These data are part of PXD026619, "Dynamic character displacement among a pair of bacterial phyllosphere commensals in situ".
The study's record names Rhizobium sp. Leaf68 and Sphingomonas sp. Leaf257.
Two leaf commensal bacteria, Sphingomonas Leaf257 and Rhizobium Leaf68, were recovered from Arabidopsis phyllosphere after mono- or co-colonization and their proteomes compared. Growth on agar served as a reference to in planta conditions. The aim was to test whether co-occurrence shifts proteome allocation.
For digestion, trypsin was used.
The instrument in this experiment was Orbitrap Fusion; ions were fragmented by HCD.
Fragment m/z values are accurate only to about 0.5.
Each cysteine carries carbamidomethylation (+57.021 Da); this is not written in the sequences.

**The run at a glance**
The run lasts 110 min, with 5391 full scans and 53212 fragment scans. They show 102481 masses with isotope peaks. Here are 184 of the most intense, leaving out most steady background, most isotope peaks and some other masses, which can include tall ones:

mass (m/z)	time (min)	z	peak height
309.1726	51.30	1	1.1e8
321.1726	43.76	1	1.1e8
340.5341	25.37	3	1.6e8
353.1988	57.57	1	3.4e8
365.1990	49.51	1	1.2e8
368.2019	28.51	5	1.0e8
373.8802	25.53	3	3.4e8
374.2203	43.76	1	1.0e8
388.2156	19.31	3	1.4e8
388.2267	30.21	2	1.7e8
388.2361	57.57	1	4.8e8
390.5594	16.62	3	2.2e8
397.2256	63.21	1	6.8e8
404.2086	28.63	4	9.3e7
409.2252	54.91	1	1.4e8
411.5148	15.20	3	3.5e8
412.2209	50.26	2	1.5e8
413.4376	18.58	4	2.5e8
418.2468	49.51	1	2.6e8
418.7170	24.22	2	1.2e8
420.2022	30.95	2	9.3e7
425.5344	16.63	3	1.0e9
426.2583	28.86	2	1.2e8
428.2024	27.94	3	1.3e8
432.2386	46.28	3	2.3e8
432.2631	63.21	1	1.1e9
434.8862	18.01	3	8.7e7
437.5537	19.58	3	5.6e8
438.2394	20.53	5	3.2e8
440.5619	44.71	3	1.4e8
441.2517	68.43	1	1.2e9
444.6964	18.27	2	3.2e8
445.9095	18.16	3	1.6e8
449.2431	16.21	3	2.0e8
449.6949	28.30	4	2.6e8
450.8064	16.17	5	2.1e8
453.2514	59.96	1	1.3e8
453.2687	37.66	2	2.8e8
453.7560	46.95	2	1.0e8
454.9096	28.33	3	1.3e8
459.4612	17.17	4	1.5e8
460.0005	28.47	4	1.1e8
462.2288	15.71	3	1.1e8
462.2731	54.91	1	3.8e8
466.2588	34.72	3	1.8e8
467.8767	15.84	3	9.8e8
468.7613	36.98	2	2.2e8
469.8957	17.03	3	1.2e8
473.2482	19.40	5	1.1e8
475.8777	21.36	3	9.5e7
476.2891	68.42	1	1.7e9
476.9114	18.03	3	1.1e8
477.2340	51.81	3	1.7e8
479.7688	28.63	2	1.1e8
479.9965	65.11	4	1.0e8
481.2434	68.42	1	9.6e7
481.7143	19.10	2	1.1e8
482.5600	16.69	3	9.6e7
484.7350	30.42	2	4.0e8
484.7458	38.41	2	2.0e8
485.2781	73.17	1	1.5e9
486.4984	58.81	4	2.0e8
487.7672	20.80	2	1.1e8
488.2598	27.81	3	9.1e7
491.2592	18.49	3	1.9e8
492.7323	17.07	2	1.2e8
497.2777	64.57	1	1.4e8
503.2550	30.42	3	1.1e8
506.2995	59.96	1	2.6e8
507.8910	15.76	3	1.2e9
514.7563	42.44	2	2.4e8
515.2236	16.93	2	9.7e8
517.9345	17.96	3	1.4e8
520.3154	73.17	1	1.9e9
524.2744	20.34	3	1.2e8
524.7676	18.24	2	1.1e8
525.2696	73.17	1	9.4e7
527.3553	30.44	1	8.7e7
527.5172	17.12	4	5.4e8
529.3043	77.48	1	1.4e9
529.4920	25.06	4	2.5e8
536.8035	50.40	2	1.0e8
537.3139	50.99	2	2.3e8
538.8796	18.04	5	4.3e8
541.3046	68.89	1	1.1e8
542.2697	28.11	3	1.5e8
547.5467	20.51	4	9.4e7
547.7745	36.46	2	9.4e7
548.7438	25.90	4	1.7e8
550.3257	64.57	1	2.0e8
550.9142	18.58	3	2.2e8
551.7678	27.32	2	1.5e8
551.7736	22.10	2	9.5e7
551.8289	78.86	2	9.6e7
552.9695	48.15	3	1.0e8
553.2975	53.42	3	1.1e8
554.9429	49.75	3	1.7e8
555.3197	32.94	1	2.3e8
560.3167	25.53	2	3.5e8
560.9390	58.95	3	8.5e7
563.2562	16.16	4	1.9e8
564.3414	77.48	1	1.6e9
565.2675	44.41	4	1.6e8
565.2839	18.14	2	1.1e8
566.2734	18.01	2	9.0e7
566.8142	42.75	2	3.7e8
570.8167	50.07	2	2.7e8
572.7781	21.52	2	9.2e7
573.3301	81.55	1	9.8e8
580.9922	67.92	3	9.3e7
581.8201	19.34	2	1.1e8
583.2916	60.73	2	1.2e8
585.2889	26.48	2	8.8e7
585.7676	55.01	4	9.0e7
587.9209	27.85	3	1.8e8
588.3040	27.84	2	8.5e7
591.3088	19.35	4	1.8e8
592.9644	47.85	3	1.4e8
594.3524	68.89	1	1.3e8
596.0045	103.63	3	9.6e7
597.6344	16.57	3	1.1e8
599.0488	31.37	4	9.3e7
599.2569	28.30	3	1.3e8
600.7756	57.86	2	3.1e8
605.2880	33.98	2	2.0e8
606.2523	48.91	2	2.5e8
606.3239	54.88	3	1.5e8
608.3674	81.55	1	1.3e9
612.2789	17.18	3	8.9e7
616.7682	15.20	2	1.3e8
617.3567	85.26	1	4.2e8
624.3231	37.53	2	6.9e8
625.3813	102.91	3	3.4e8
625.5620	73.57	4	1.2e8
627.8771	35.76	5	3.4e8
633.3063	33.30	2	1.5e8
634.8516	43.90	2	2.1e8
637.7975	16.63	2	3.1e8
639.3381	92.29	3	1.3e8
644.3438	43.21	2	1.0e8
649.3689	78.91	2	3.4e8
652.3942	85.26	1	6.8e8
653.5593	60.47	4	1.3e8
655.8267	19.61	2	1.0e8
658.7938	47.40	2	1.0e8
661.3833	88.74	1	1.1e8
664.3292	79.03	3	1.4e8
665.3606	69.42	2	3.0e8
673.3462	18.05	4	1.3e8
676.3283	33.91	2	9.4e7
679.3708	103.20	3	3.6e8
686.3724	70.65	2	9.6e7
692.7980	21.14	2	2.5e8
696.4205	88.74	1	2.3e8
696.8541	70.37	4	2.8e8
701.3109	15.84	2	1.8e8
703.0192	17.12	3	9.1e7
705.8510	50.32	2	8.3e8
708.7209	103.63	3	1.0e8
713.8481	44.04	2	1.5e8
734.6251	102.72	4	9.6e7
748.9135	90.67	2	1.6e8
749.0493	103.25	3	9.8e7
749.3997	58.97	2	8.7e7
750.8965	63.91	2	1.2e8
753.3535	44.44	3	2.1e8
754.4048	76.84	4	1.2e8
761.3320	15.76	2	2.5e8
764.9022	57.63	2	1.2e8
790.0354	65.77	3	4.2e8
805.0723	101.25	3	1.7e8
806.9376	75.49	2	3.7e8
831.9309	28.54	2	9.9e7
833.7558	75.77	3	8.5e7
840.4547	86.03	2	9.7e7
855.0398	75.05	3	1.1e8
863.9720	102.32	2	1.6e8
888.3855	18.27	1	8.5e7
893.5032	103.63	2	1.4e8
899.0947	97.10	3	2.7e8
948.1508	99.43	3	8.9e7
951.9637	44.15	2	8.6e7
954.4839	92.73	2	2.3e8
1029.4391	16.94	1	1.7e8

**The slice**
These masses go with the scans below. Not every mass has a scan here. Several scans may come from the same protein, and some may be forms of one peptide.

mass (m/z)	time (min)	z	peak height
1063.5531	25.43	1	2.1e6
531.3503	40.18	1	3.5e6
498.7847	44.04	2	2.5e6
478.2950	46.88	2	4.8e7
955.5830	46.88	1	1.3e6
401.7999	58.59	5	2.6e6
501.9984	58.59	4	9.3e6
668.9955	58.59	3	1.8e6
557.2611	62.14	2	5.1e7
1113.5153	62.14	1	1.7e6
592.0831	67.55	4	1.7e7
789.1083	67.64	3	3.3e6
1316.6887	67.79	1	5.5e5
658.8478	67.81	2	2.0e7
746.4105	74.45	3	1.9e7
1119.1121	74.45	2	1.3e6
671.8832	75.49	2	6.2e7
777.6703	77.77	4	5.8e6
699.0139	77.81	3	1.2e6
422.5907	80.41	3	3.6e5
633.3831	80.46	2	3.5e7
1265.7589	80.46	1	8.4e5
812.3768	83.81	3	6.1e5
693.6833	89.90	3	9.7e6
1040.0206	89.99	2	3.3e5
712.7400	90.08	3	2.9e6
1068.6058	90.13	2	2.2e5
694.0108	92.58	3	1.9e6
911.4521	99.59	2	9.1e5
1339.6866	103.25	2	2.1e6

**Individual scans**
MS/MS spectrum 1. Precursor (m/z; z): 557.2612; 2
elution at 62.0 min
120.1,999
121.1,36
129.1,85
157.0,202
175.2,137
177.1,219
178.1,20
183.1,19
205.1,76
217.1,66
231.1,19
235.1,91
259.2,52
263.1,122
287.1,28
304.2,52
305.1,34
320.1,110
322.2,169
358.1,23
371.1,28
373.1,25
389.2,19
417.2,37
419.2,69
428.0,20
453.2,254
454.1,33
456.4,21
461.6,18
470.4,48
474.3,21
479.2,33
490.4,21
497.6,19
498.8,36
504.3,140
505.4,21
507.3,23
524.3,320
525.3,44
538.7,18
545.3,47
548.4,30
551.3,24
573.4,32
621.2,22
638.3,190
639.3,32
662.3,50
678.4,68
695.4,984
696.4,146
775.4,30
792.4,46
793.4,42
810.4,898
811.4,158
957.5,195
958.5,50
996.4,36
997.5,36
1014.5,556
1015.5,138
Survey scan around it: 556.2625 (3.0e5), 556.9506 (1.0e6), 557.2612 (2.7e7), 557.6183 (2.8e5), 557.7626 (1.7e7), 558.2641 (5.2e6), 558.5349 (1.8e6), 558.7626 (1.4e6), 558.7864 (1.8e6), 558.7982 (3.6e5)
Peak identities: imm. F (120.1) | a2 (129.1) | b2 (157.0) | y1 (175.2) | y5²⁺ (320.1) | y2 (322.2) | b4 (419.2) | y3 (453.2) | y3 iso1 (454.1) | y8²⁺ (479.2) | y4-NH3 (507.3) | y4 (524.3) | y4 iso1 (525.3) | precursor-H2O²⁺ (548.4) | y5-NH3 (621.2) | y5 (638.3) | y5 iso1 (639.3) | y6-NH3 (678.4) | y6 (695.4) | y6 iso1 (696.4) | y7 (810.4) | y7 iso1 (811.4) | y8 (957.5) | y8 iso1 (958.5) | y9-H2O (996.4) | y9-NH3 (997.5) | y9 (1014.5) | y9 iso1 (1015.5)
Proposed peptide: VGFDGNAMFR
ID confidence: secure
From: Succinate--CoA ligase [ADP-forming] subunit beta (sucC, A0A7Y7URV4, Sphingomonas sanguinis)

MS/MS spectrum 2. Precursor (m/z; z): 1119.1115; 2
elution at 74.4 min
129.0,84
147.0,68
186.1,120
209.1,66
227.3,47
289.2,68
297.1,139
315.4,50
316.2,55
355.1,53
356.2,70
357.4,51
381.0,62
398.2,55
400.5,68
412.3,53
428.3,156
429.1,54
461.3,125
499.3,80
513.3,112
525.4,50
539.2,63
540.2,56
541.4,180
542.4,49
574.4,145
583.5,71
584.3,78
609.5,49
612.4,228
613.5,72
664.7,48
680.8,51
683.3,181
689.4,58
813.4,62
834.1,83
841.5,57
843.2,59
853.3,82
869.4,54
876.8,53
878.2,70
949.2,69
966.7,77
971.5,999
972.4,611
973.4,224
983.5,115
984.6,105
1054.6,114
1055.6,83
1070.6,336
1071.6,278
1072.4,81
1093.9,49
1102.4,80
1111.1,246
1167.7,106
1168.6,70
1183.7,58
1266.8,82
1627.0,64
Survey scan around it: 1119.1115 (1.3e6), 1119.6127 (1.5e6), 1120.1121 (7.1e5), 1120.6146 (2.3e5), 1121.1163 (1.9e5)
Peak identities: y1-H2O (129.0) | y1 (147.0) | b2 (186.1) | y3 (289.2) | b3-H2O (297.1) | b3 (315.4) | b4 (428.3) | b4 iso1 (429.1) | y5 (461.3) | a5 (513.3) | b5 (541.4) | b5 iso1 (542.4) | y6 (574.4) | b6 (612.4) | b6 iso1 (613.5) | y7 (689.4) | b8 (813.4) | b9-NH3 (853.3) | b10-NH3 (966.7) | y10 (971.5) | y10 iso1 (972.4) | b10 (983.5) | b11 (1054.6) | b11 iso1 (1055.6) | y11 (1070.6) | y11 iso1 (1071.6) | b12 (1167.7) | b12 iso1 (1168.6) | y12 (1183.7) | b13 (1266.8)
Proposed peptide: GKEILANSGLAIVPANDLGDAAK
ID confidence: secure
From: Succinate--CoA ligase [ADP-forming] subunit beta (sucC, A0A7Y7URV4, Sphingomonas sanguinis)

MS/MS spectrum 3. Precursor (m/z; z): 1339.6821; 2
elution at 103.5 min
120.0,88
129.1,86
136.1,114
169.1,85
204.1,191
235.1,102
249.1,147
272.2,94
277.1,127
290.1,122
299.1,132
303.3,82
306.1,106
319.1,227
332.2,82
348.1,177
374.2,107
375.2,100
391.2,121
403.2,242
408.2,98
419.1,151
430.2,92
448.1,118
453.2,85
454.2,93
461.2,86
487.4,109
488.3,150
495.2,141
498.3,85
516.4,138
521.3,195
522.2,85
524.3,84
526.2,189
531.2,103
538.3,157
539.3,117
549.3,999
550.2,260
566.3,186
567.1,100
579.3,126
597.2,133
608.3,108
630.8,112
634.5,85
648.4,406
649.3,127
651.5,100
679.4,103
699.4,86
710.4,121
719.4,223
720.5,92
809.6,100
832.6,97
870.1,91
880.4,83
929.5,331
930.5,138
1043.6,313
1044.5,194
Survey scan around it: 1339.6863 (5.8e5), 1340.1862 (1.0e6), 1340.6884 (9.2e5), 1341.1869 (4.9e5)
Peak identities: imm. F (120.0) | y1-H2O (129.1) | imm. Y (136.1) | y2 (204.1) | a2 (249.1) | b2 (277.1) | y3 (319.1) | b3 (348.1) | a4 (391.2) | b4 (419.1) | y4-H2O (430.2) | y4 (448.1) | y5-H2O (531.2) | a5 (538.3) | y5 (549.3) | y5 iso1 (550.2) | b5 (566.3) | y6 (648.4) | y6 iso1 (649.3) | b6 (679.4) | y7 (719.4) | y7 iso1 (720.5) | y9 (929.5) | y9 iso1 (930.5) | y10 (1043.6) | y10 iso1 (1044.5)
Proposed peptide: LYAAFLGTDAEQIEINPLAVTEDGK
ID confidence: secure
From: Succinate--CoA ligase [ADP-forming] subunit beta (sucC, A0A7Y7URV4, Sphingomonas sanguinis)

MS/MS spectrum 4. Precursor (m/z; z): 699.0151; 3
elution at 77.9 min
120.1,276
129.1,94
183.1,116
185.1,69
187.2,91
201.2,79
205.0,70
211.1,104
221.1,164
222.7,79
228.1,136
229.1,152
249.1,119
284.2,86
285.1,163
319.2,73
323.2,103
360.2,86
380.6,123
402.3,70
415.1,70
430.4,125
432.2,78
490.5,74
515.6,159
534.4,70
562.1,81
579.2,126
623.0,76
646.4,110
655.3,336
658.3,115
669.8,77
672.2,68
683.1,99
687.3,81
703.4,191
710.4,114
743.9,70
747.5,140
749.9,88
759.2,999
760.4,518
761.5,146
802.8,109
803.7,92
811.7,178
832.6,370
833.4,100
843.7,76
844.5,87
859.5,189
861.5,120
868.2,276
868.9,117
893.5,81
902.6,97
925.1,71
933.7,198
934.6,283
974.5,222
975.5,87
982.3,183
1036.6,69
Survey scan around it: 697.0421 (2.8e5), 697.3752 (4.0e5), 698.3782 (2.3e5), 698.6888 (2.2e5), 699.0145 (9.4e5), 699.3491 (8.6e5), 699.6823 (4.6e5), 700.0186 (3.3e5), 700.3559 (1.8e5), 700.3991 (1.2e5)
Peak identities: imm. F (120.1) | y1-H2O (129.1) | b2-NH3 (211.1) | b2 (228.1) | b3 (285.1) | b4-NH3 (415.1) | y9²⁺ (430.4) | b4 (432.2) | b5 (579.2) | y6 (646.4) | b6-H2O (658.3) | y7 (703.4) | y14²⁺ (710.4) | y15-H2O²⁺ (749.9) | y15²⁺ (759.2) | y8 (760.4) | y8 iso1 (761.5) | y16²⁺ (832.6) | a8 (833.4) | y9 (859.5) | b8 (861.5) | y18²⁺ (934.6) | y10 (974.5) | y10 iso1 (975.5)
Proposed peptide: LNGM[Oxidation]FPANFLDVGGGANKEK
ID confidence: secure
From: Succinate--CoA ligase [ADP-forming] subunit beta (sucC, A0A7Y7URV4, Sphingomonas sanguinis)

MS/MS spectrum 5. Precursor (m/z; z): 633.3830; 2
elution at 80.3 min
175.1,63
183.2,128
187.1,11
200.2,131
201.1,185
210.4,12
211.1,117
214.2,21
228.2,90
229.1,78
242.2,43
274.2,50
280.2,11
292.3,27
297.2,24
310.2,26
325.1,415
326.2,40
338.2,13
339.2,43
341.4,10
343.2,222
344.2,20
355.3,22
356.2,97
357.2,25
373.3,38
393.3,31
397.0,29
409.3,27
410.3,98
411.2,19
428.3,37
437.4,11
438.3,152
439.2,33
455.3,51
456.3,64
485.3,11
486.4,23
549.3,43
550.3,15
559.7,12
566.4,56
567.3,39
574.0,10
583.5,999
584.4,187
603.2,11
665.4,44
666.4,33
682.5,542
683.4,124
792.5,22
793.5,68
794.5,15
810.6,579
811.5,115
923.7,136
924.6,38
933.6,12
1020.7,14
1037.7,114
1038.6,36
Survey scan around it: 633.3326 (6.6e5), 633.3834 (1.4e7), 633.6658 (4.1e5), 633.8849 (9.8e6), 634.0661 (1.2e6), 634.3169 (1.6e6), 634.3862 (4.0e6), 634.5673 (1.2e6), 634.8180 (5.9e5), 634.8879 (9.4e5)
Peak identities: y1 (175.1) | a2 (201.1) | b2-H2O (211.1) | y2 (274.2) | y5²⁺ (292.3) | b3-H2O (325.1) | b3 (343.2) | y3-H2O (355.3) | y3-NH3 (356.2) | y3-NH3 iso1 (357.2) | y3 (373.3) | a4 (428.3) | b4-H2O (438.3) | b4 (456.3) | y4 (486.4) | y5 (583.5) | b5 (584.4) | y6 (682.5) | b6 (683.4) | y7-NH3 (793.5) | y7-NH3 iso1 (794.5) | y7 (810.6) | y7 iso1 (811.5) | y8 (923.7) | y8 iso1 (924.6) | y9 (1037.7) | y9 iso1 (1038.6)
Proposed peptide: EVNLQVPLVVR
ID confidence: secure
From: Succinate--CoA ligase [ADP-forming] subunit beta (sucC, A0A7Y7URV4, Sphingomonas sanguinis)

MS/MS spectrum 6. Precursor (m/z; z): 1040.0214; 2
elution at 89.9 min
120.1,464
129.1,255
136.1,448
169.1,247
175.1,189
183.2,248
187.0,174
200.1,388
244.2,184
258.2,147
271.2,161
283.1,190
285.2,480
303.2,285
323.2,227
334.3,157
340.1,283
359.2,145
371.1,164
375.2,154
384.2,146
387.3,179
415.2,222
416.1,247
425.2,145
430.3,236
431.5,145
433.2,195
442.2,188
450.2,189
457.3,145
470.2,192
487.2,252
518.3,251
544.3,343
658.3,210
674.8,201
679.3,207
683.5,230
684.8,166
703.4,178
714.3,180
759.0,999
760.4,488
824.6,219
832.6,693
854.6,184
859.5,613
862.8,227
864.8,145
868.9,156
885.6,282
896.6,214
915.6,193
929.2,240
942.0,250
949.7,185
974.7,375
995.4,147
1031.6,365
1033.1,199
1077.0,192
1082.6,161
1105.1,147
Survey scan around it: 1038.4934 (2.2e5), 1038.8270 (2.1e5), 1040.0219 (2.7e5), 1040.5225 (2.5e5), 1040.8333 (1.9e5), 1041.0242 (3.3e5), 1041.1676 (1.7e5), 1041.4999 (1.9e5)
Against scan 4, the neutral mass is about 16.00 Da lighter. The peaks in common include that scan's b3, y7, y8, y9, y15²⁺ and y16²⁺. Moved by the same mass: scan 4's b4 to 416.1.
Peak identities: imm. F (120.1) | y1-H2O (129.1) | a2 (200.1) | y2-H2O (258.2) | b3 (285.2) | y3-NH3 (387.3) | b4 (416.1) | y4 (518.3) | y11²⁺ (544.3) | y7 (703.4) | b7-NH3 (714.3) | y15²⁺ (759.0) | y8 (760.4) | y16²⁺ (832.6) | y9 (859.5) | y10 or y19-H2O²⁺ (974.7)
Proposed peptide: LNGMFPANFLDVGGGANKEK
ID confidence: secure
From: Succinate--CoA ligase [ADP-forming] subunit beta (sucC, A0A7Y7URV4, Sphingomonas sanguinis)

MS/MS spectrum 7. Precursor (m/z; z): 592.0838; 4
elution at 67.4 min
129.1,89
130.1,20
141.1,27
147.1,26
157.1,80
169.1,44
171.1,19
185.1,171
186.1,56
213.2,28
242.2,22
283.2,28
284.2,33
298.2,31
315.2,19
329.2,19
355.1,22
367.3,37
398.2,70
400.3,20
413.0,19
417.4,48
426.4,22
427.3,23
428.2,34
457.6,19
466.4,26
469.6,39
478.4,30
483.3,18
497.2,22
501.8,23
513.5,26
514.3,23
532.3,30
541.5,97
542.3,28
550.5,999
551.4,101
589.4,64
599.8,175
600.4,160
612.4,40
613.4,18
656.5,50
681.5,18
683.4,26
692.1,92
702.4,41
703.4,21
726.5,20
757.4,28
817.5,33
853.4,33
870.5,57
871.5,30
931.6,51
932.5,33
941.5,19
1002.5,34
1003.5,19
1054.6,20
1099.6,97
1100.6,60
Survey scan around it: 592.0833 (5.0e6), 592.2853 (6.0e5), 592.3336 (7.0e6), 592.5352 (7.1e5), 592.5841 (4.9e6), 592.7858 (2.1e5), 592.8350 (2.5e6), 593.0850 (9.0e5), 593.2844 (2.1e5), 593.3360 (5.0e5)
Relative to scan 2, the neutral mass is about 128.10 Da heavier. Recurring here: scan 2's b3, b4, b6, b11 and y1. Shifted by that mass: scan 2's y3 to 417.4 (y4 here), y5 to 589.4 (y6 here), y6 to 702.4 (y7 here), y7 to 817.5 (y8 here), y10 to 1099.6 (y11 here).
Peak identities: y1-H2O (129.1) | y1 (147.1) | b2-NH3 (169.1) | b3 (315.2) | y4 (417.4) | b4 (428.2) | y10²⁺ (501.8) | y5 (532.3) | y11²⁺ (550.5) | y6 (589.4) | y12²⁺ (599.8) | b6 (612.4) | b6 iso1 (613.4) | y13²⁺ (656.5) | y14²⁺ (692.1) | y7 (702.4) | y7 iso1 (703.4) | y8 (817.5) | b9-NH3 (853.4) | b9 (870.5) | b9 iso1 (871.5) | y9 (931.6) | y9 iso1 (932.5) | y10 (1002.5) | y10 iso1 (1003.5) | b11 (1054.6) | y11 (1099.6) | y11 iso1 (1100.6)
Proposed peptide: GKEILANSGLAIVPANDLGDAAKK
ID confidence: secure
From: Succinate--CoA ligase [ADP-forming] subunit beta (sucC, A0A7Y7URV4, Sphingomonas sanguinis)

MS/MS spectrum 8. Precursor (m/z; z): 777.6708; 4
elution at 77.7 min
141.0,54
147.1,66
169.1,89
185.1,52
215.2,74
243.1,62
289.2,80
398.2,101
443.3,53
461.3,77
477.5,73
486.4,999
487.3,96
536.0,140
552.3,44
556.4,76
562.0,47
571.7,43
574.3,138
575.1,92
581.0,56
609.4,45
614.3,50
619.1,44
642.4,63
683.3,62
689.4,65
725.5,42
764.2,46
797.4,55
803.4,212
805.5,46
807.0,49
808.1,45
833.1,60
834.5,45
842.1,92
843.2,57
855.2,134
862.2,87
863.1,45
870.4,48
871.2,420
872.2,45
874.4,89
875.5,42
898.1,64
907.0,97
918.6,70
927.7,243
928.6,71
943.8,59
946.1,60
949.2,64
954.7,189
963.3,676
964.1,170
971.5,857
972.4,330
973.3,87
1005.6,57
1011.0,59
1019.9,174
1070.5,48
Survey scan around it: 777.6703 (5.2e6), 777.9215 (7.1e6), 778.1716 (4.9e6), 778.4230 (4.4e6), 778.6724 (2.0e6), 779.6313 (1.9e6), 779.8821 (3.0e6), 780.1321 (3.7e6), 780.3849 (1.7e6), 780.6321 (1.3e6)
Relative to scan 2, the neutral mass is about 870.45 Da heavier. The peaks in common include that scan's y1, y3, y5, y6, y7, y10 and y11.
Peak identities: y1 (147.1) | a2 (215.2) | b2 (243.1) | y3 (289.2) | y5-H2O (443.3) | y5 (461.3) | y10²⁺ (486.4) | y11²⁺ (536.0) | y6 (574.3) | b6 (614.3) | y7 (689.4) | y8 (803.4) | b17-H2O²⁺ (862.2) | b17²⁺ (871.2) | y9 (874.4) | y9 iso1 (875.5) | b18²⁺ (927.7) | b19²⁺ (963.3) | y10 (971.5) | y10 iso1 (972.4) | b20²⁺ (1019.9) | y11 (1070.5)
Proposed peptide: LEGTNVEKGKEILANSGLAIVPANDLGDAAK
ID confidence: secure
From: Succinate--CoA ligase [ADP-forming] subunit beta (sucC, A0A7Y7URV4, Sphingomonas sanguinis)

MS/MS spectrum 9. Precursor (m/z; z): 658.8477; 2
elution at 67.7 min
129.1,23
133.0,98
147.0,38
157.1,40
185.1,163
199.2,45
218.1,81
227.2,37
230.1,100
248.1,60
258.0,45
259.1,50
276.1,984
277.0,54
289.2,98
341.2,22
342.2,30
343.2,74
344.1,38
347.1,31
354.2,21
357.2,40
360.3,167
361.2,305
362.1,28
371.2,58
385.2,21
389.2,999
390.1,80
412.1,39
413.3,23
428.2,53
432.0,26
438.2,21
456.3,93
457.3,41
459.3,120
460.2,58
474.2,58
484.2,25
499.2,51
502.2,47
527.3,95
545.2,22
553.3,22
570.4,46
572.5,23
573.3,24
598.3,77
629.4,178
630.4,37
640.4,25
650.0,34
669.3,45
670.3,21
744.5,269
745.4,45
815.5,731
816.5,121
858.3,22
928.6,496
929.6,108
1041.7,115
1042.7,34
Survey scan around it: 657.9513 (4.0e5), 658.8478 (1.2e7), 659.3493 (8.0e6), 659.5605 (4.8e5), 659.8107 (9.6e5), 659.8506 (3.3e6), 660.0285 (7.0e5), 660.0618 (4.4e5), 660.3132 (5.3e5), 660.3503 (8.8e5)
Peak identities: y1-H2O (129.1) | a1 (133.0) | y1 (147.0) | y2 (218.1) | a2 (248.1) | b2-H2O (258.0) | b2 (276.1) | y3 (289.2) | y4-H2O (342.2) | y4-NH3 (343.2) | y4 (360.3) | a3 (361.2) | b3-H2O (371.2) | b3 (389.2) | b3 iso1 (390.1) | y5 (459.3) | a4 (474.2) | b4-H2O (484.2) | b4 (502.2) | y6 (572.5) | b5 (573.3) | y7 (629.4) | y7 iso1 (630.4) | precursor-H2O²⁺ (650.0) | y8 (744.5) | y9 (815.5) | y9 iso1 (816.5) | b8 (858.3) | y10 (928.6) | y10 iso1 (929.6) | y11 (1041.7) | y11 iso1 (1042.7)
Proposed peptide: CDIIADGIVAAAK
ID confidence: secure
From: Succinate--CoA ligase [ADP-forming] subunit beta (sucC, A0A7Y7URV4, Sphingomonas sanguinis)

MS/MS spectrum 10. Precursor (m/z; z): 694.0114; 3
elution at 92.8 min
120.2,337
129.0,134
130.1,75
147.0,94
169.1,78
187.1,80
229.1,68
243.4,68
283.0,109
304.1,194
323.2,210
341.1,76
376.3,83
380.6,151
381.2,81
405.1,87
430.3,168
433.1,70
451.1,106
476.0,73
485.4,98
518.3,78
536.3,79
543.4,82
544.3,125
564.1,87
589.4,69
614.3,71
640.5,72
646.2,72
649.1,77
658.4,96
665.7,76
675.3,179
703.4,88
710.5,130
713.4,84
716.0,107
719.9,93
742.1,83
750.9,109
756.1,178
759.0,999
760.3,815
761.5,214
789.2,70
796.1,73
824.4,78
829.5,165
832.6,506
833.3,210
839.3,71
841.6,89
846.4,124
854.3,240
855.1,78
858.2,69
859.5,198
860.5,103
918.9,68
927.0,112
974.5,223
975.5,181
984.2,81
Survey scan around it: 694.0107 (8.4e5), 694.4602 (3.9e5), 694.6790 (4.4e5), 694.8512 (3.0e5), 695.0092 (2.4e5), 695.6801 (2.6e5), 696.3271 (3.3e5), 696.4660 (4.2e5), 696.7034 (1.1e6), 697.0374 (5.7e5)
Relative to scan 6, this peptide measures about 0.98 Da heavier. Recurring here: scan 6's y4, y7, y8, y9, y11²⁺, y15²⁺ and y16²⁺.
Peak identities: imm. F (120.2) | y1-H2O (129.0) | y1 (147.0) | b2 (229.1) | y9²⁺ (430.3) | y4 (518.3) | y11²⁺ (544.3) | b5 (564.1) | y5 (589.4) | y6 (646.2) | y13²⁺ (675.3) | y7 (703.4) | y14²⁺ (710.5) | y15²⁺ (759.0) | y8 (760.3) | y8 iso1 (761.5) | y16²⁺ (832.6) | b8 (846.4) | y9 (859.5) | y9 iso1 (860.5) | y10 (974.5) | y19²⁺ (984.2)
Proposed peptide: LN[Deamidated]GMFPANFLDVGGGANKEK
ID confidence: secure
From: Succinate--CoA ligase [ADP-forming] subunit beta (sucC, A0A7Y7URV4, Sphingomonas sanguinis)

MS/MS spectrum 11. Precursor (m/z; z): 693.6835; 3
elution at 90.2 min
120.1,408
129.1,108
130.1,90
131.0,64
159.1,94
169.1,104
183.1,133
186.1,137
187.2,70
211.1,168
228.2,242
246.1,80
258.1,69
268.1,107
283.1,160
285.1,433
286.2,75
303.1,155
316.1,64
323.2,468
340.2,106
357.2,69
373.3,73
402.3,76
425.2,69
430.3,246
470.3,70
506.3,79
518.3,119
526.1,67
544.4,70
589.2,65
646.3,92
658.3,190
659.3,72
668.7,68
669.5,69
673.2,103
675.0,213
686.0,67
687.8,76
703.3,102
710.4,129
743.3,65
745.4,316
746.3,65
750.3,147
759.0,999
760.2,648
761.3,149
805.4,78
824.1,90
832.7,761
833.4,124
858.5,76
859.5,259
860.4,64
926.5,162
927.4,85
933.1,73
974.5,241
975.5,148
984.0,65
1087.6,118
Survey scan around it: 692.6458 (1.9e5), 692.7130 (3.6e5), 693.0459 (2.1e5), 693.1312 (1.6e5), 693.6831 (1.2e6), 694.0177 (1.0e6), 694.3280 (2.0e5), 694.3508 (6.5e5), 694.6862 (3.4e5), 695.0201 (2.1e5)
The same neutral mass as scan 6, at another charge and at about the same time. Recurring here: that scan's b3, y4, y7, y9, y15²⁺ and y16²⁺.
Peak identities: imm. F (120.1) | y1-H2O (129.1) | b2-NH3 (211.1) | b2 (228.2) | y2-H2O (258.1) | b3-NH3 (268.1) | b3 (285.1) | y9²⁺ (430.3) | y15³⁺ (506.3) | y4 (518.3) | y5 (589.2) | y6 (646.3) | y13²⁺ (675.0) | precursor-H2O³⁺ (687.8) | y7 (703.3) | y14²⁺ (710.4) | y8-NH3 (743.3) | y15²⁺ (759.0) | y16²⁺ (832.7) | y9 (859.5) | y9 iso1 (860.4) | y18²⁺ (926.5) | y10 (974.5) | y10 iso1 (975.5) | y11 (1087.6)
Proposed peptide: LNGMFPANFLDVGGGANKEK
ID confidence: secure
From: Succinate--CoA ligase [ADP-forming] subunit beta (sucC, A0A7Y7URV4, Sphingomonas sanguinis)

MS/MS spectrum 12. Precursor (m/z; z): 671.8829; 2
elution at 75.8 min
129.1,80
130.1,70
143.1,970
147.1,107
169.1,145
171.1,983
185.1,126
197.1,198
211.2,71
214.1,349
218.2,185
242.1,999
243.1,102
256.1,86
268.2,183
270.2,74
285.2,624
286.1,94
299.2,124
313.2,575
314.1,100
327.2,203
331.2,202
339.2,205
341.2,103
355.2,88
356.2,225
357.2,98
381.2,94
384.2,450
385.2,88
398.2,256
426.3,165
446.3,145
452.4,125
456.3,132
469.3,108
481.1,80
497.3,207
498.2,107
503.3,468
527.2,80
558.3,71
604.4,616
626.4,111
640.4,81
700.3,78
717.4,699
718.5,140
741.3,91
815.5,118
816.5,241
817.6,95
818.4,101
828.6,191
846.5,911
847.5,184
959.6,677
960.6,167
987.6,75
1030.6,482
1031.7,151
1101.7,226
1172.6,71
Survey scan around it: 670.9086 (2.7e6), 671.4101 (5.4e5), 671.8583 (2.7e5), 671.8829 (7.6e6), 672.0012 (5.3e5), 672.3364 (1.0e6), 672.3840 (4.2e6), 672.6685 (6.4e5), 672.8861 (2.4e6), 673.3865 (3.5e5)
Peak identities: y1-H2O (129.1) | a2 (143.1) | y1 (147.1) | b2 (171.1) | a3 (214.1) | y2 (218.2) | b3 (242.1) | a4 (285.2) | b4 (313.2) | y3 (331.2) | a5 (356.2) | b5 (384.2) | b5 iso1 (385.2) | y4 (446.3) | a6 (469.3) | b6 (497.3) | y5 (503.3) | y6 (604.4) | b7 (626.4) | y7-NH3 (700.3) | y7 (717.4) | y7 iso1 (718.5) | y8 (846.5) | y8 iso1 (847.5) | y9 (959.6) | y9 iso1 (960.6) | y10 (1030.6) | y10 iso1 (1031.7) | y11 (1101.7) | y12 (1172.6)
Proposed peptide: AVAAALELTGDLAK
ID confidence: secure
From: Succinate--CoA ligase [ADP-forming] subunit beta (sucC, A0A7Y7URV4, Sphingomonas sanguinis)

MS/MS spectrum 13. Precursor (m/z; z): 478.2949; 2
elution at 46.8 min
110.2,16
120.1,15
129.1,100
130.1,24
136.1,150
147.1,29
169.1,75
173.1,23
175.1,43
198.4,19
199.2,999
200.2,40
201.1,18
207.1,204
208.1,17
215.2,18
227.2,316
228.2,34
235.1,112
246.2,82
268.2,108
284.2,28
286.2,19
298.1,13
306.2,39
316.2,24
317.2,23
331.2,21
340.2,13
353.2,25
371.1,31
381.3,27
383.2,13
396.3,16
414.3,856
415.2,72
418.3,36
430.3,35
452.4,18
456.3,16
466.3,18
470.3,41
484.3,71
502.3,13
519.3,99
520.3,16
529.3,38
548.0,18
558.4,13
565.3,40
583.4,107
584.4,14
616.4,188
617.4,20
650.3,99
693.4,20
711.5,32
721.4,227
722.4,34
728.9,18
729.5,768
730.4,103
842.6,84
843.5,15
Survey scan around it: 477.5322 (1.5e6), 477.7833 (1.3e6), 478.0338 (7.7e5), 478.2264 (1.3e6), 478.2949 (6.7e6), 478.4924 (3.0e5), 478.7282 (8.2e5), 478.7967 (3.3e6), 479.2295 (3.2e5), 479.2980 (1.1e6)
Peak identities: y1-H2O (129.1) | y1 (147.1) | a2 (199.2) | b2 (227.2) | y2 (246.2) | y4 (414.3) | y4 iso1 (415.2) | y5 (529.3) | y6 (616.4) | y6 iso1 (617.4) | y7-H2O (711.5) | y7 (729.5) | y7 iso1 (730.4) | y8 (842.6) | y8 iso1 (843.5)
Proposed peptide: IILSDPAVK
ID confidence: secure
From: Succinate--CoA ligase [ADP-forming] subunit beta (sucC, A0A7Y7URV4, Sphingomonas sanguinis)

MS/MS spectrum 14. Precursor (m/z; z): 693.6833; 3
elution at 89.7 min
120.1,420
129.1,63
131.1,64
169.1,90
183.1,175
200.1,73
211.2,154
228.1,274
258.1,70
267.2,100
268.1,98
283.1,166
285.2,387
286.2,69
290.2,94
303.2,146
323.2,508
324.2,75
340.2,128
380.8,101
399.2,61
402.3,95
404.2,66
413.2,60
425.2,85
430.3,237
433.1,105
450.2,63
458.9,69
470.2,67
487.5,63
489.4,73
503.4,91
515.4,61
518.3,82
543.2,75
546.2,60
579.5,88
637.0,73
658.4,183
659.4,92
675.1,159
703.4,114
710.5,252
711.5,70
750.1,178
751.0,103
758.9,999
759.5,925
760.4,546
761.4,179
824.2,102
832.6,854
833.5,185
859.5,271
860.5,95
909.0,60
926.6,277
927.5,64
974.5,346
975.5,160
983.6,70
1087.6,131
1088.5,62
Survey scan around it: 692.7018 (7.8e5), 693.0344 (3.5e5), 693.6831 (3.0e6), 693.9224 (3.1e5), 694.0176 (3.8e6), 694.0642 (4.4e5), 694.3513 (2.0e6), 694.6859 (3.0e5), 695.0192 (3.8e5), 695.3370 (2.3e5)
The same neutral mass as scan 6, in a different charge state and at about the same time. Recurring here: that scan's b3, y4, y7, y8, y9, y15²⁺ and y16²⁺.
Peak identities: imm. F (120.1) | y1-H2O (129.1) | a2 (200.1) | b2-NH3 (211.2) | b2 (228.1) | y2-H2O (258.1) | b3-H2O (267.2) | b3 (285.2) | y8²⁺ (380.8) | b4-NH3 (399.2) | y3 (404.2) | y9²⁺ (430.3) | y4 (518.3) | b5-NH3 (546.2) | y13²⁺ (675.1) | y7 (703.4) | y14²⁺ (710.5) | y15²⁺ (758.9) | y8 (760.4) | y8 iso1 (761.4) | y16²⁺ (832.6) | y9 (859.5) | y9 iso1 (860.5) | y18²⁺ (926.6) | y10 (974.5) | y10 iso1 (975.5) | y19²⁺ (983.6) | y11 (1087.6)
Proposed peptide: LNGMFPANFLDVGGGANKEK
ID confidence: secure
From: Succinate--CoA ligase [ADP-forming] subunit beta (sucC, A0A7Y7URV4, Sphingomonas sanguinis)

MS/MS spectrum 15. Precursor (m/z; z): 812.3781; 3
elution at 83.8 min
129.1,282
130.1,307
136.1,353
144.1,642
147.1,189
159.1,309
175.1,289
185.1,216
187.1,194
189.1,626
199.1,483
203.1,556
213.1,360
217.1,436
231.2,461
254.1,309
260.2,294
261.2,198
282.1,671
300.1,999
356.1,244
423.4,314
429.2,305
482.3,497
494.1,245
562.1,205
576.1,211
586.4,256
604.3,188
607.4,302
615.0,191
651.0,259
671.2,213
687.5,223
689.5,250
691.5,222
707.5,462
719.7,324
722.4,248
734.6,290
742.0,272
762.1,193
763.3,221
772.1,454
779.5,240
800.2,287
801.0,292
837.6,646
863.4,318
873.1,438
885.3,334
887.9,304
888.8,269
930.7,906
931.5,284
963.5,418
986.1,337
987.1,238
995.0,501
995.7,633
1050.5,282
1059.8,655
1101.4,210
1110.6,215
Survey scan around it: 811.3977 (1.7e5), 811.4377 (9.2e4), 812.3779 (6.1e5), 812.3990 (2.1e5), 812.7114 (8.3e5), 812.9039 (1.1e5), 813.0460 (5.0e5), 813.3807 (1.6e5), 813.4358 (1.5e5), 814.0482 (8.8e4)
Peak identities: y1-H2O (129.1) | imm. Y (136.1) | y1 (147.1) | a2 (189.1) | b2-H2O (199.1) | b2 (217.1) | y2 (260.2) | y3 (423.4) | y4 (494.1) | b5 (576.1) | y10²⁺ (586.4) | y5 (607.4) | y11²⁺ (651.0) | y12²⁺ (707.5) | y6 (722.4) | y13²⁺ (772.1) | y14²⁺ (837.6) | y15²⁺ (873.1) | y7 (885.3) | y16²⁺ (930.7) | y17²⁺ (995.0) | y18-H2O²⁺ (1050.5) | y18²⁺ (1059.8)
Proposed peptide: DTTEEDAMELEASKYDLAYIK
ID confidence: secure
From: Succinate--CoA ligase [ADP-forming] subunit beta (sucC, A0A7Y7URV4, Sphingomonas sanguinis)

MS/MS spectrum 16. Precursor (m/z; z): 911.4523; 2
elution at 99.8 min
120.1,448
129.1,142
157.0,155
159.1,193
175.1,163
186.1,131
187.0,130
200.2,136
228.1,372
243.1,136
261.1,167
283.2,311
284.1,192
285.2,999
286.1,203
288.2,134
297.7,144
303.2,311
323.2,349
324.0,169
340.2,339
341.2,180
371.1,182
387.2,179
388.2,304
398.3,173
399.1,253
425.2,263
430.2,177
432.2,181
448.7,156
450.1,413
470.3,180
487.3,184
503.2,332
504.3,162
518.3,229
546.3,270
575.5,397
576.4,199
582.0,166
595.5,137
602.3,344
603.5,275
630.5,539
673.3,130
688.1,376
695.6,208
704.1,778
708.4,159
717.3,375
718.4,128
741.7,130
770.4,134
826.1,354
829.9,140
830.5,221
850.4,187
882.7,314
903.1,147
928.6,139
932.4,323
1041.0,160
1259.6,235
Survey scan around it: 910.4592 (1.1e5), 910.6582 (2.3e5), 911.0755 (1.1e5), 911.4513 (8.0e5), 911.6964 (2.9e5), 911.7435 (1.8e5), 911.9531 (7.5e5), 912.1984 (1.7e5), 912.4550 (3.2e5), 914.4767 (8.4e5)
Against scan 14, this peptide measures about 257.14 Da lighter. Recurring here: scan 14's b2 and b3. Shifted by that mass: scan 14's y4 to 261.1 (y2 here), y8 to 503.2 (y6 here), y9 to 602.3 (y7 here), y10 to 717.3 (y8 here), y11 to 830.5 (y9 here).
Peak identities: imm. F (120.1) | y1-H2O (129.1) | a2 (200.2) | b2 (228.1) | y2-H2O (243.1) | y2 (261.1) | b3 (285.2) | y4-H2O (371.1) | a4 (388.2) | b4-NH3 (399.1) | y6 (503.2) | b5-NH3 or y11²⁺ (546.3) | y12²⁺ (582.0) | y7 (602.3) | y13²⁺ (630.5) | y14²⁺ (704.1) | y8 (717.3) | y8 iso1 (718.4) | y9 (830.5) | y13 (1259.6)
Proposed peptide: LNGMFPANFLDVGGGANK
ID confidence: secure
From: Succinate--CoA ligase [ADP-forming] subunit beta (sucC, A0A7Y7URV4, Sphingomonas sanguinis)

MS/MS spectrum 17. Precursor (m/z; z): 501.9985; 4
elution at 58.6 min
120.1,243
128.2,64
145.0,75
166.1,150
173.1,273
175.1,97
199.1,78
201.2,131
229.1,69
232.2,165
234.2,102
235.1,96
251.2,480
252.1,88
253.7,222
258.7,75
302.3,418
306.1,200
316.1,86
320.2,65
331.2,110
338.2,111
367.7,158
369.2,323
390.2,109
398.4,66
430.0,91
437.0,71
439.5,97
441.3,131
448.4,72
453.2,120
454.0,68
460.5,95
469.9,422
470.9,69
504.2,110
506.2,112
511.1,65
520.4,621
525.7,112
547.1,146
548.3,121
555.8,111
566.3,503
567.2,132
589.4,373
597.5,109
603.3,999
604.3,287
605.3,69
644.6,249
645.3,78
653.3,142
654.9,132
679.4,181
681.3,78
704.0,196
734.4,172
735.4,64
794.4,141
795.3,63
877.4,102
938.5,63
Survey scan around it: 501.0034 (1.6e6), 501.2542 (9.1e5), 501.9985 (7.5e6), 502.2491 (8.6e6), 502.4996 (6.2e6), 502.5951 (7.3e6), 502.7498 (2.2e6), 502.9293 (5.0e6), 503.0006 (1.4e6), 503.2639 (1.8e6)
Peak identities: imm. F (120.1) | y1 (175.1) | y2 (232.2) | b2 (251.2) | y4²⁺ (253.7) | y5²⁺ (302.3) | b3-H2O (320.2) | b3 (338.2) | y6²⁺ (367.7) | y3 (369.2) | y7²⁺ (441.3) | b8²⁺ (448.4) | y8²⁺ (469.9) | y4 (506.2) | y9²⁺ (520.4) | b5-H2O (548.3) | y10²⁺ (555.8) | b5 (566.3) | b5 iso1 (567.2) | y11-H2O²⁺ (597.5) | y5 (603.3) | y5 iso1 (604.3) | b6 (679.4) | y6 (734.4) | y6 iso1 (735.4) | b7 (794.4) | b7 iso1 (795.3) | b8-H2O (877.4) | y8 (938.5)
Proposed peptide: IHSIDIDTATGFMPHHGR
ID confidence: secure
From: Succinate--CoA ligase [ADP-forming] subunit beta (sucC, A0A7Y7URV4, Sphingomonas sanguinis)

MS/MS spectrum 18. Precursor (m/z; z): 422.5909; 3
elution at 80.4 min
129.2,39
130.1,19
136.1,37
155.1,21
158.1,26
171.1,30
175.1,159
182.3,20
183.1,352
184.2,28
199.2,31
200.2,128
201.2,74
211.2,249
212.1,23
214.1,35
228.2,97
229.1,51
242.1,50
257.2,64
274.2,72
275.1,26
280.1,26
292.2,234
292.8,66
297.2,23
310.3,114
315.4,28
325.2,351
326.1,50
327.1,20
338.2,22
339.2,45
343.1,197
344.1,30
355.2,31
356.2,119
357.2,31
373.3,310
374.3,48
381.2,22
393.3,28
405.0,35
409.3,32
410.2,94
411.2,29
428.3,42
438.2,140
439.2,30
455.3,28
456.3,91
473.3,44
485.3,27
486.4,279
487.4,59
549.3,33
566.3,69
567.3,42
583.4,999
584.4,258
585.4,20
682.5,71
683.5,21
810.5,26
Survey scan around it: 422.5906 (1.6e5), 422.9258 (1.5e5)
The same neutral mass as scan 5, at another charge and at about the same time. Shared peaks include scan 5's y1, y2, y3, y4, y5, y5²⁺, y6 and y7.
Peak identities: y1-NH3 (158.1) | y1 (175.1) | b2-H2O (211.2) | y2-NH3 (257.2) | y2 (274.2) | y5²⁺ (292.2) | b3-H2O (325.2) | b3 (343.1) | y3-H2O (355.2) | y3-NH3 (356.2) | y3-NH3 iso1 (357.2) | y3 (373.3) | y3 iso1 (374.3) | b4-H2O or b8-H2O²⁺ (438.2) | b4 (456.3) | y4 (486.4) | y4 iso1 (487.4) | y5 (583.4) | y6 (682.5) | y7 (810.5)
Proposed peptide: EVNLQVPLVVR
ID confidence: secure
From: Succinate--CoA ligase [ADP-forming] subunit beta (sucC, A0A7Y7URV4, Sphingomonas sanguinis)

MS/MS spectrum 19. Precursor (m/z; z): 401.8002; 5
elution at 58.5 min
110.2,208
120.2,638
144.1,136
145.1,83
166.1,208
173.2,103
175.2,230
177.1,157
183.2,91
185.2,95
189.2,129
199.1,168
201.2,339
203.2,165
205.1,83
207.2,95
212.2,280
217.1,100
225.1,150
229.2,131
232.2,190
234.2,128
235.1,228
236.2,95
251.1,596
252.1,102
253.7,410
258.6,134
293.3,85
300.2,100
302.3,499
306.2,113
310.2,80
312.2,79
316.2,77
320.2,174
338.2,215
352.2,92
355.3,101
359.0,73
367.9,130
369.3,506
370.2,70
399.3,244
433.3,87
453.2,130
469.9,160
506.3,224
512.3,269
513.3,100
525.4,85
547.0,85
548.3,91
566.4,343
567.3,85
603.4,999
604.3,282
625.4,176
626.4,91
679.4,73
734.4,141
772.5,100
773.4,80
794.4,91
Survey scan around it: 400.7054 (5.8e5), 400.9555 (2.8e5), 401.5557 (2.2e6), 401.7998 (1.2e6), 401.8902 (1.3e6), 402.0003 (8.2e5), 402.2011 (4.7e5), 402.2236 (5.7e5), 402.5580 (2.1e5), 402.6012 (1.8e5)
The same neutral mass as scan 17, at another charge and at about the same time. Shared peaks include scan 17's y3, y4, y4²⁺, y5, y5²⁺, y6, y6²⁺ and y8²⁺.
Peak identities: imm. H (110.2) | imm. F (120.2) | y1 (175.2) | y2 (232.2) | b2 (251.1) | y4²⁺ (253.7) | y5²⁺ (302.3) | a3 (310.2) | b3-H2O (320.2) | b3 (338.2) | y3-NH3 (352.2) | y6²⁺ (367.9) | y3 (369.3) | y3 iso1 (370.2) | b4-H2O (433.3) | y8²⁺ (469.9) | y4 (506.3) | b10-H2O²⁺ (525.4) | b5-H2O (548.3) | b5 (566.4) | b5 iso1 (567.3) | y5 (603.4) | y5 iso1 (604.3) | b6 (679.4) | y6 (734.4) | b7 (794.4)
Proposed peptide: IHSIDIDTATGFMPHHGR
ID confidence: secure
From: Succinate--CoA ligase [ADP-forming] subunit beta (sucC, A0A7Y7URV4, Sphingomonas sanguinis)

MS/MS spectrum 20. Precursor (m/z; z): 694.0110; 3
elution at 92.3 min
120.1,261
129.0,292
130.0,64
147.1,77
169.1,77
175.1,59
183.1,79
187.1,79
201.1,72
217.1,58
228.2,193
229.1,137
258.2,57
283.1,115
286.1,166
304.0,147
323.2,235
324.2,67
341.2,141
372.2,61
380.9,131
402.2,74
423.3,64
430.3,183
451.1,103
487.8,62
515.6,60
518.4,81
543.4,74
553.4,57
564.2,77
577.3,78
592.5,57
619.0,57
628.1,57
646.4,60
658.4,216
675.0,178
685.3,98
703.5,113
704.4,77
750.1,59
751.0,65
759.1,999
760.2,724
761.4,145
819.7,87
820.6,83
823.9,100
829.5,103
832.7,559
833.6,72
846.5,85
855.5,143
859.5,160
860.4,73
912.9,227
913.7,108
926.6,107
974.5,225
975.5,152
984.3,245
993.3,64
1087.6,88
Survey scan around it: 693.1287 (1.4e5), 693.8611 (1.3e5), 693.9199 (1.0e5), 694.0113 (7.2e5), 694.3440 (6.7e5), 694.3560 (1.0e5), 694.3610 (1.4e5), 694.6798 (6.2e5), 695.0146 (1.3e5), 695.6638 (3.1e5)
The same precursor as scan 10 and at about the same time. The peaks in common include that scan's y7, y9, y9²⁺, y10, y13²⁺, y15²⁺, y16²⁺ and y19²⁺.
Peak identities: imm. F (120.1) | y1-H2O (129.0) | y1 (147.1) | a2 (201.1) | b3 (286.1) | y8²⁺ (380.9) | y9²⁺ (430.3) | y10²⁺ (487.8) | y4 (518.4) | b5 (564.2) | y6 (646.4) | y13²⁺ (675.0) | y7-H2O (685.3) | y7 (703.5) | y15²⁺ (759.1) | y16²⁺ (832.7) | b8 (846.5) | y9 (859.5) | y9 iso1 (860.4) | y18²⁺ (926.6) | y10 (974.5) | y19²⁺ (984.3) | b9 (993.3) | y11 (1087.6)
Proposed peptide: LN[Deamidated]GMFPANFLDVGGGANKEK
ID confidence: secure
From: Succinate--CoA ligase [ADP-forming] subunit beta (sucC, A0A7Y7URV4, Sphingomonas sanguinis)

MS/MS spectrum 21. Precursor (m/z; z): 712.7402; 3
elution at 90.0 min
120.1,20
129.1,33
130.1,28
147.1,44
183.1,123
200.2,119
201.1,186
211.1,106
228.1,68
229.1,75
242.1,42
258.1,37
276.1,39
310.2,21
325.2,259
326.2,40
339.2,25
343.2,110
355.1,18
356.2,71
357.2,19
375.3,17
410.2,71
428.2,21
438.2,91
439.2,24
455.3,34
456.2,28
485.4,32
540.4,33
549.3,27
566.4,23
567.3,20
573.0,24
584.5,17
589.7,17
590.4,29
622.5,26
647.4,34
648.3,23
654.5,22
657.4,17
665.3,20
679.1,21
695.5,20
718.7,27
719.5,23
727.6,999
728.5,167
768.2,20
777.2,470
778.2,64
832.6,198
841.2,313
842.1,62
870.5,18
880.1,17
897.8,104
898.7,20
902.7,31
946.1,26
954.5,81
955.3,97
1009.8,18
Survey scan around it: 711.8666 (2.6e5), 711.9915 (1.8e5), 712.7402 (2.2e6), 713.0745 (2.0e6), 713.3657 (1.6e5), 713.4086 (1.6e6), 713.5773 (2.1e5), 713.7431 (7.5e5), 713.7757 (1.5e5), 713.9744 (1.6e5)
Peak identities: y1-H2O (129.1) | y1 (147.1) | a2 (201.1) | b2-H2O (211.1) | b2 (229.1) | y2-H2O (258.1) | y2 (276.1) | b3-H2O (325.2) | b3 (343.2) | y3 (375.3) | b4-H2O (438.2) | b5-H2O (566.4) | y10²⁺ (573.0) | y5 (590.4) | y11²⁺ (622.5) | y6 (647.4) | b6-H2O (665.3) | y12²⁺ (679.1) | y13²⁺ (727.6) | y14²⁺ (777.2) | y15²⁺ (841.2) | y16²⁺ (897.8) | y17²⁺ (954.5)
Proposed peptide: EVNLQVPLVVRLEGTNVEK
ID confidence: secure
From: Succinate--CoA ligase [ADP-forming] subunit beta (sucC, A0A7Y7URV4, Sphingomonas sanguinis)

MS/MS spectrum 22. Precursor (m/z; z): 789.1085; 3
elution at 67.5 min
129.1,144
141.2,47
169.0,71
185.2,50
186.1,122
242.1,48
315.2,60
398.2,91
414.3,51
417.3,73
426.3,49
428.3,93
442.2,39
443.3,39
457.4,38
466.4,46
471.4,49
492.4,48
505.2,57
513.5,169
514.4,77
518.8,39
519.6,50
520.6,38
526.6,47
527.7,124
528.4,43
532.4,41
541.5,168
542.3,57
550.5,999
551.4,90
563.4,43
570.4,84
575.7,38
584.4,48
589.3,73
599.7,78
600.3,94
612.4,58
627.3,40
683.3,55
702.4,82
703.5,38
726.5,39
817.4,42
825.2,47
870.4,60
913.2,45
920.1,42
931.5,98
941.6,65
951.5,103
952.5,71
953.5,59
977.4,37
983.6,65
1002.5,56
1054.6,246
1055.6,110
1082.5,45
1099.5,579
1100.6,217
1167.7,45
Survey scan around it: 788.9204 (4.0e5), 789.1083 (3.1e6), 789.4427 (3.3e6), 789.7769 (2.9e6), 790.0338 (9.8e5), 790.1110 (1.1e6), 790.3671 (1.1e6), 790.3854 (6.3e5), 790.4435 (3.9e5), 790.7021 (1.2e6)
The same neutral mass as scan 7, in a different charge state and at about the same time. Shared peaks include scan 7's y5, y6, y7, y8, y9, y10, y11 and y11²⁺.
Peak identities: y1-H2O (129.1) | b2 (186.1) | b3 (315.2) | b8-H2O²⁺ (398.2) | y4 (417.3) | b4 (428.3) | y9²⁺ (466.4) | b11²⁺ (527.7) | y5 (532.4) | y11²⁺ (550.5) | y6 (589.3) | b6 (612.4) | y7 (702.4) | y7 iso1 (703.5) | b7 (726.5) | y8 (817.4) | b9 (870.4) | y19²⁺ (913.2) | y9 (931.5) | b10 (983.6) | y10 (1002.5) | b11 (1054.6) | b11 iso1 (1055.6) | y11-NH3 (1082.5) | y11 (1099.5) | y11 iso1 (1100.6) | b12 (1167.7)
Proposed peptide: GKEILANSGLAIVPANDLGDAAKK
ID confidence: secure
From: Succinate--CoA ligase [ADP-forming] subunit beta (sucC, A0A7Y7URV4, Sphingomonas sanguinis)

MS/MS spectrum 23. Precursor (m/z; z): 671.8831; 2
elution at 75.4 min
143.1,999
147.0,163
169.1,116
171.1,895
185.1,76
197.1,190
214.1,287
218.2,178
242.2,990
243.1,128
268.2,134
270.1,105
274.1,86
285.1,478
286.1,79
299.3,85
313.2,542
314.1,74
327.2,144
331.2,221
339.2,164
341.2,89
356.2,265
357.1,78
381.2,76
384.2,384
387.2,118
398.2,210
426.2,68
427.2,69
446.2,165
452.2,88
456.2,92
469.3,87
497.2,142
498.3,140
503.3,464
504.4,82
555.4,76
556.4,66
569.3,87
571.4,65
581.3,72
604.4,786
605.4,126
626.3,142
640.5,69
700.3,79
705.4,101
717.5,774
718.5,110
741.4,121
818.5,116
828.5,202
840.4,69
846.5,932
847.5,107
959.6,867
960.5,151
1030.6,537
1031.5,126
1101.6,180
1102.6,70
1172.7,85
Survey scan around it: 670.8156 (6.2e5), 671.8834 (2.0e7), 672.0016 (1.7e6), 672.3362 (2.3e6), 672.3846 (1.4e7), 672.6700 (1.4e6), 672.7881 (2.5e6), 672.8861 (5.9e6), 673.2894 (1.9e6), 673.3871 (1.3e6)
The same precursor as scan 12 and at about the same time. Shared peaks include that scan's y5, y6, y7, y8, y9, y10, y11 and y12.
Peak identities: a2 (143.1) | y1 (147.0) | b2 (171.1) | a3 (214.1) | y2 (218.2) | b3 (242.2) | b4 (313.2) | y3 (331.2) | a5 (356.2) | b5 (384.2) | y4 (446.2) | a6 (469.3) | b6 (497.2) | y5 (503.3) | y5 iso1 (504.4) | y6 (604.4) | y6 iso1 (605.4) | b7 (626.3) | y7-NH3 (700.3) | y7 (717.5) | y7 iso1 (718.5) | y8-H2O (828.5) | b9 (840.4) | y8 (846.5) | y8 iso1 (847.5) | y9 (959.6) | y9 iso1 (960.5) | y10 (1030.6) | y10 iso1 (1031.5) | y11 (1101.6) | y11 iso1 (1102.6) | y12 (1172.7)
Proposed peptide: AVAAALELTGDLAK
ID confidence: secure
From: Succinate--CoA ligase [ADP-forming] subunit beta (sucC, A0A7Y7URV4, Sphingomonas sanguinis)

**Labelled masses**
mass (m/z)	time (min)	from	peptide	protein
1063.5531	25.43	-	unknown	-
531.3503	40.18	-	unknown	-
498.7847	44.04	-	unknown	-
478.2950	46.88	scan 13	IILSDPAVK	sucC
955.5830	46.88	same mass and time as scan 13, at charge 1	IILSDPAVK	sucC
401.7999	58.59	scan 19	IHSIDIDTATGFMPHHGR	sucC
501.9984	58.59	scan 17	IHSIDIDTATGFMPHHGR	sucC
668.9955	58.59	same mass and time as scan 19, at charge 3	IHSIDIDTATGFMPHHGR	sucC
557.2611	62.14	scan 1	VGFDGNAMFR	sucC
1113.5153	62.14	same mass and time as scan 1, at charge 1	VGFDGNAMFR	sucC
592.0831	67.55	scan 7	GKEILANSGLAIVPANDLGDAAKK	sucC
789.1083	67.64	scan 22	GKEILANSGLAIVPANDLGDAAKK	sucC
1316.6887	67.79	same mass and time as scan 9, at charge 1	CDIIADGIVAAAK	sucC
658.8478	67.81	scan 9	CDIIADGIVAAAK	sucC
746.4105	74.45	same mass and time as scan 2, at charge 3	GKEILANSGLAIVPANDLGDAAK	sucC
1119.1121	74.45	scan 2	GKEILANSGLAIVPANDLGDAAK	sucC
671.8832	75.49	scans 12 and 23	AVAAALELTGDLAK	sucC
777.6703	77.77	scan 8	LEGTNVEKGKEILANSGLAIVPANDLGDAAK	sucC
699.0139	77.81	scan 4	LNGM[Oxidation]FPANFLDVGGGANKEK	sucC
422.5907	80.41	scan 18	EVNLQVPLVVR	sucC
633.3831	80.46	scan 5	EVNLQVPLVVR	sucC
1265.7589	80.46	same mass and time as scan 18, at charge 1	EVNLQVPLVVR	sucC
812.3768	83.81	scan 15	DTTEEDAMELEASKYDLAYIK	sucC
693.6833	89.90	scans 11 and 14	LNGMFPANFLDVGGGANKEK	sucC
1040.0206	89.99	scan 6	LNGMFPANFLDVGGGANKEK	sucC
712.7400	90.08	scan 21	EVNLQVPLVVRLEGTNVEK	sucC
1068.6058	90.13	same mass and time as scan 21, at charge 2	EVNLQVPLVVRLEGTNVEK	sucC
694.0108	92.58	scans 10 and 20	LN[Deamidated]GMFPANFLDVGGGANKEK	sucC
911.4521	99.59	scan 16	LNGMFPANFLDVGGGANK	sucC
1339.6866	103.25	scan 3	LYAAFLGTDAEQIEINPLAVTEDGK	sucC

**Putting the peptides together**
- Scans 1, 2, 3, 4, 5, 6, 7, 8, 9, 10, 11, 12, 13, 14, 15, 16, 17, 18, 19, 20, 21, 22 and 23: 14 peptides of Succinate--CoA ligase [ADP-forming] subunit beta (sucC, A0A7Y7URV4, Sphingomonas sanguinis). These scans cover residues 154-185, 194-218, 226-235, 244-264, 288-307, 314-322 and 335-390 of its 399 residues.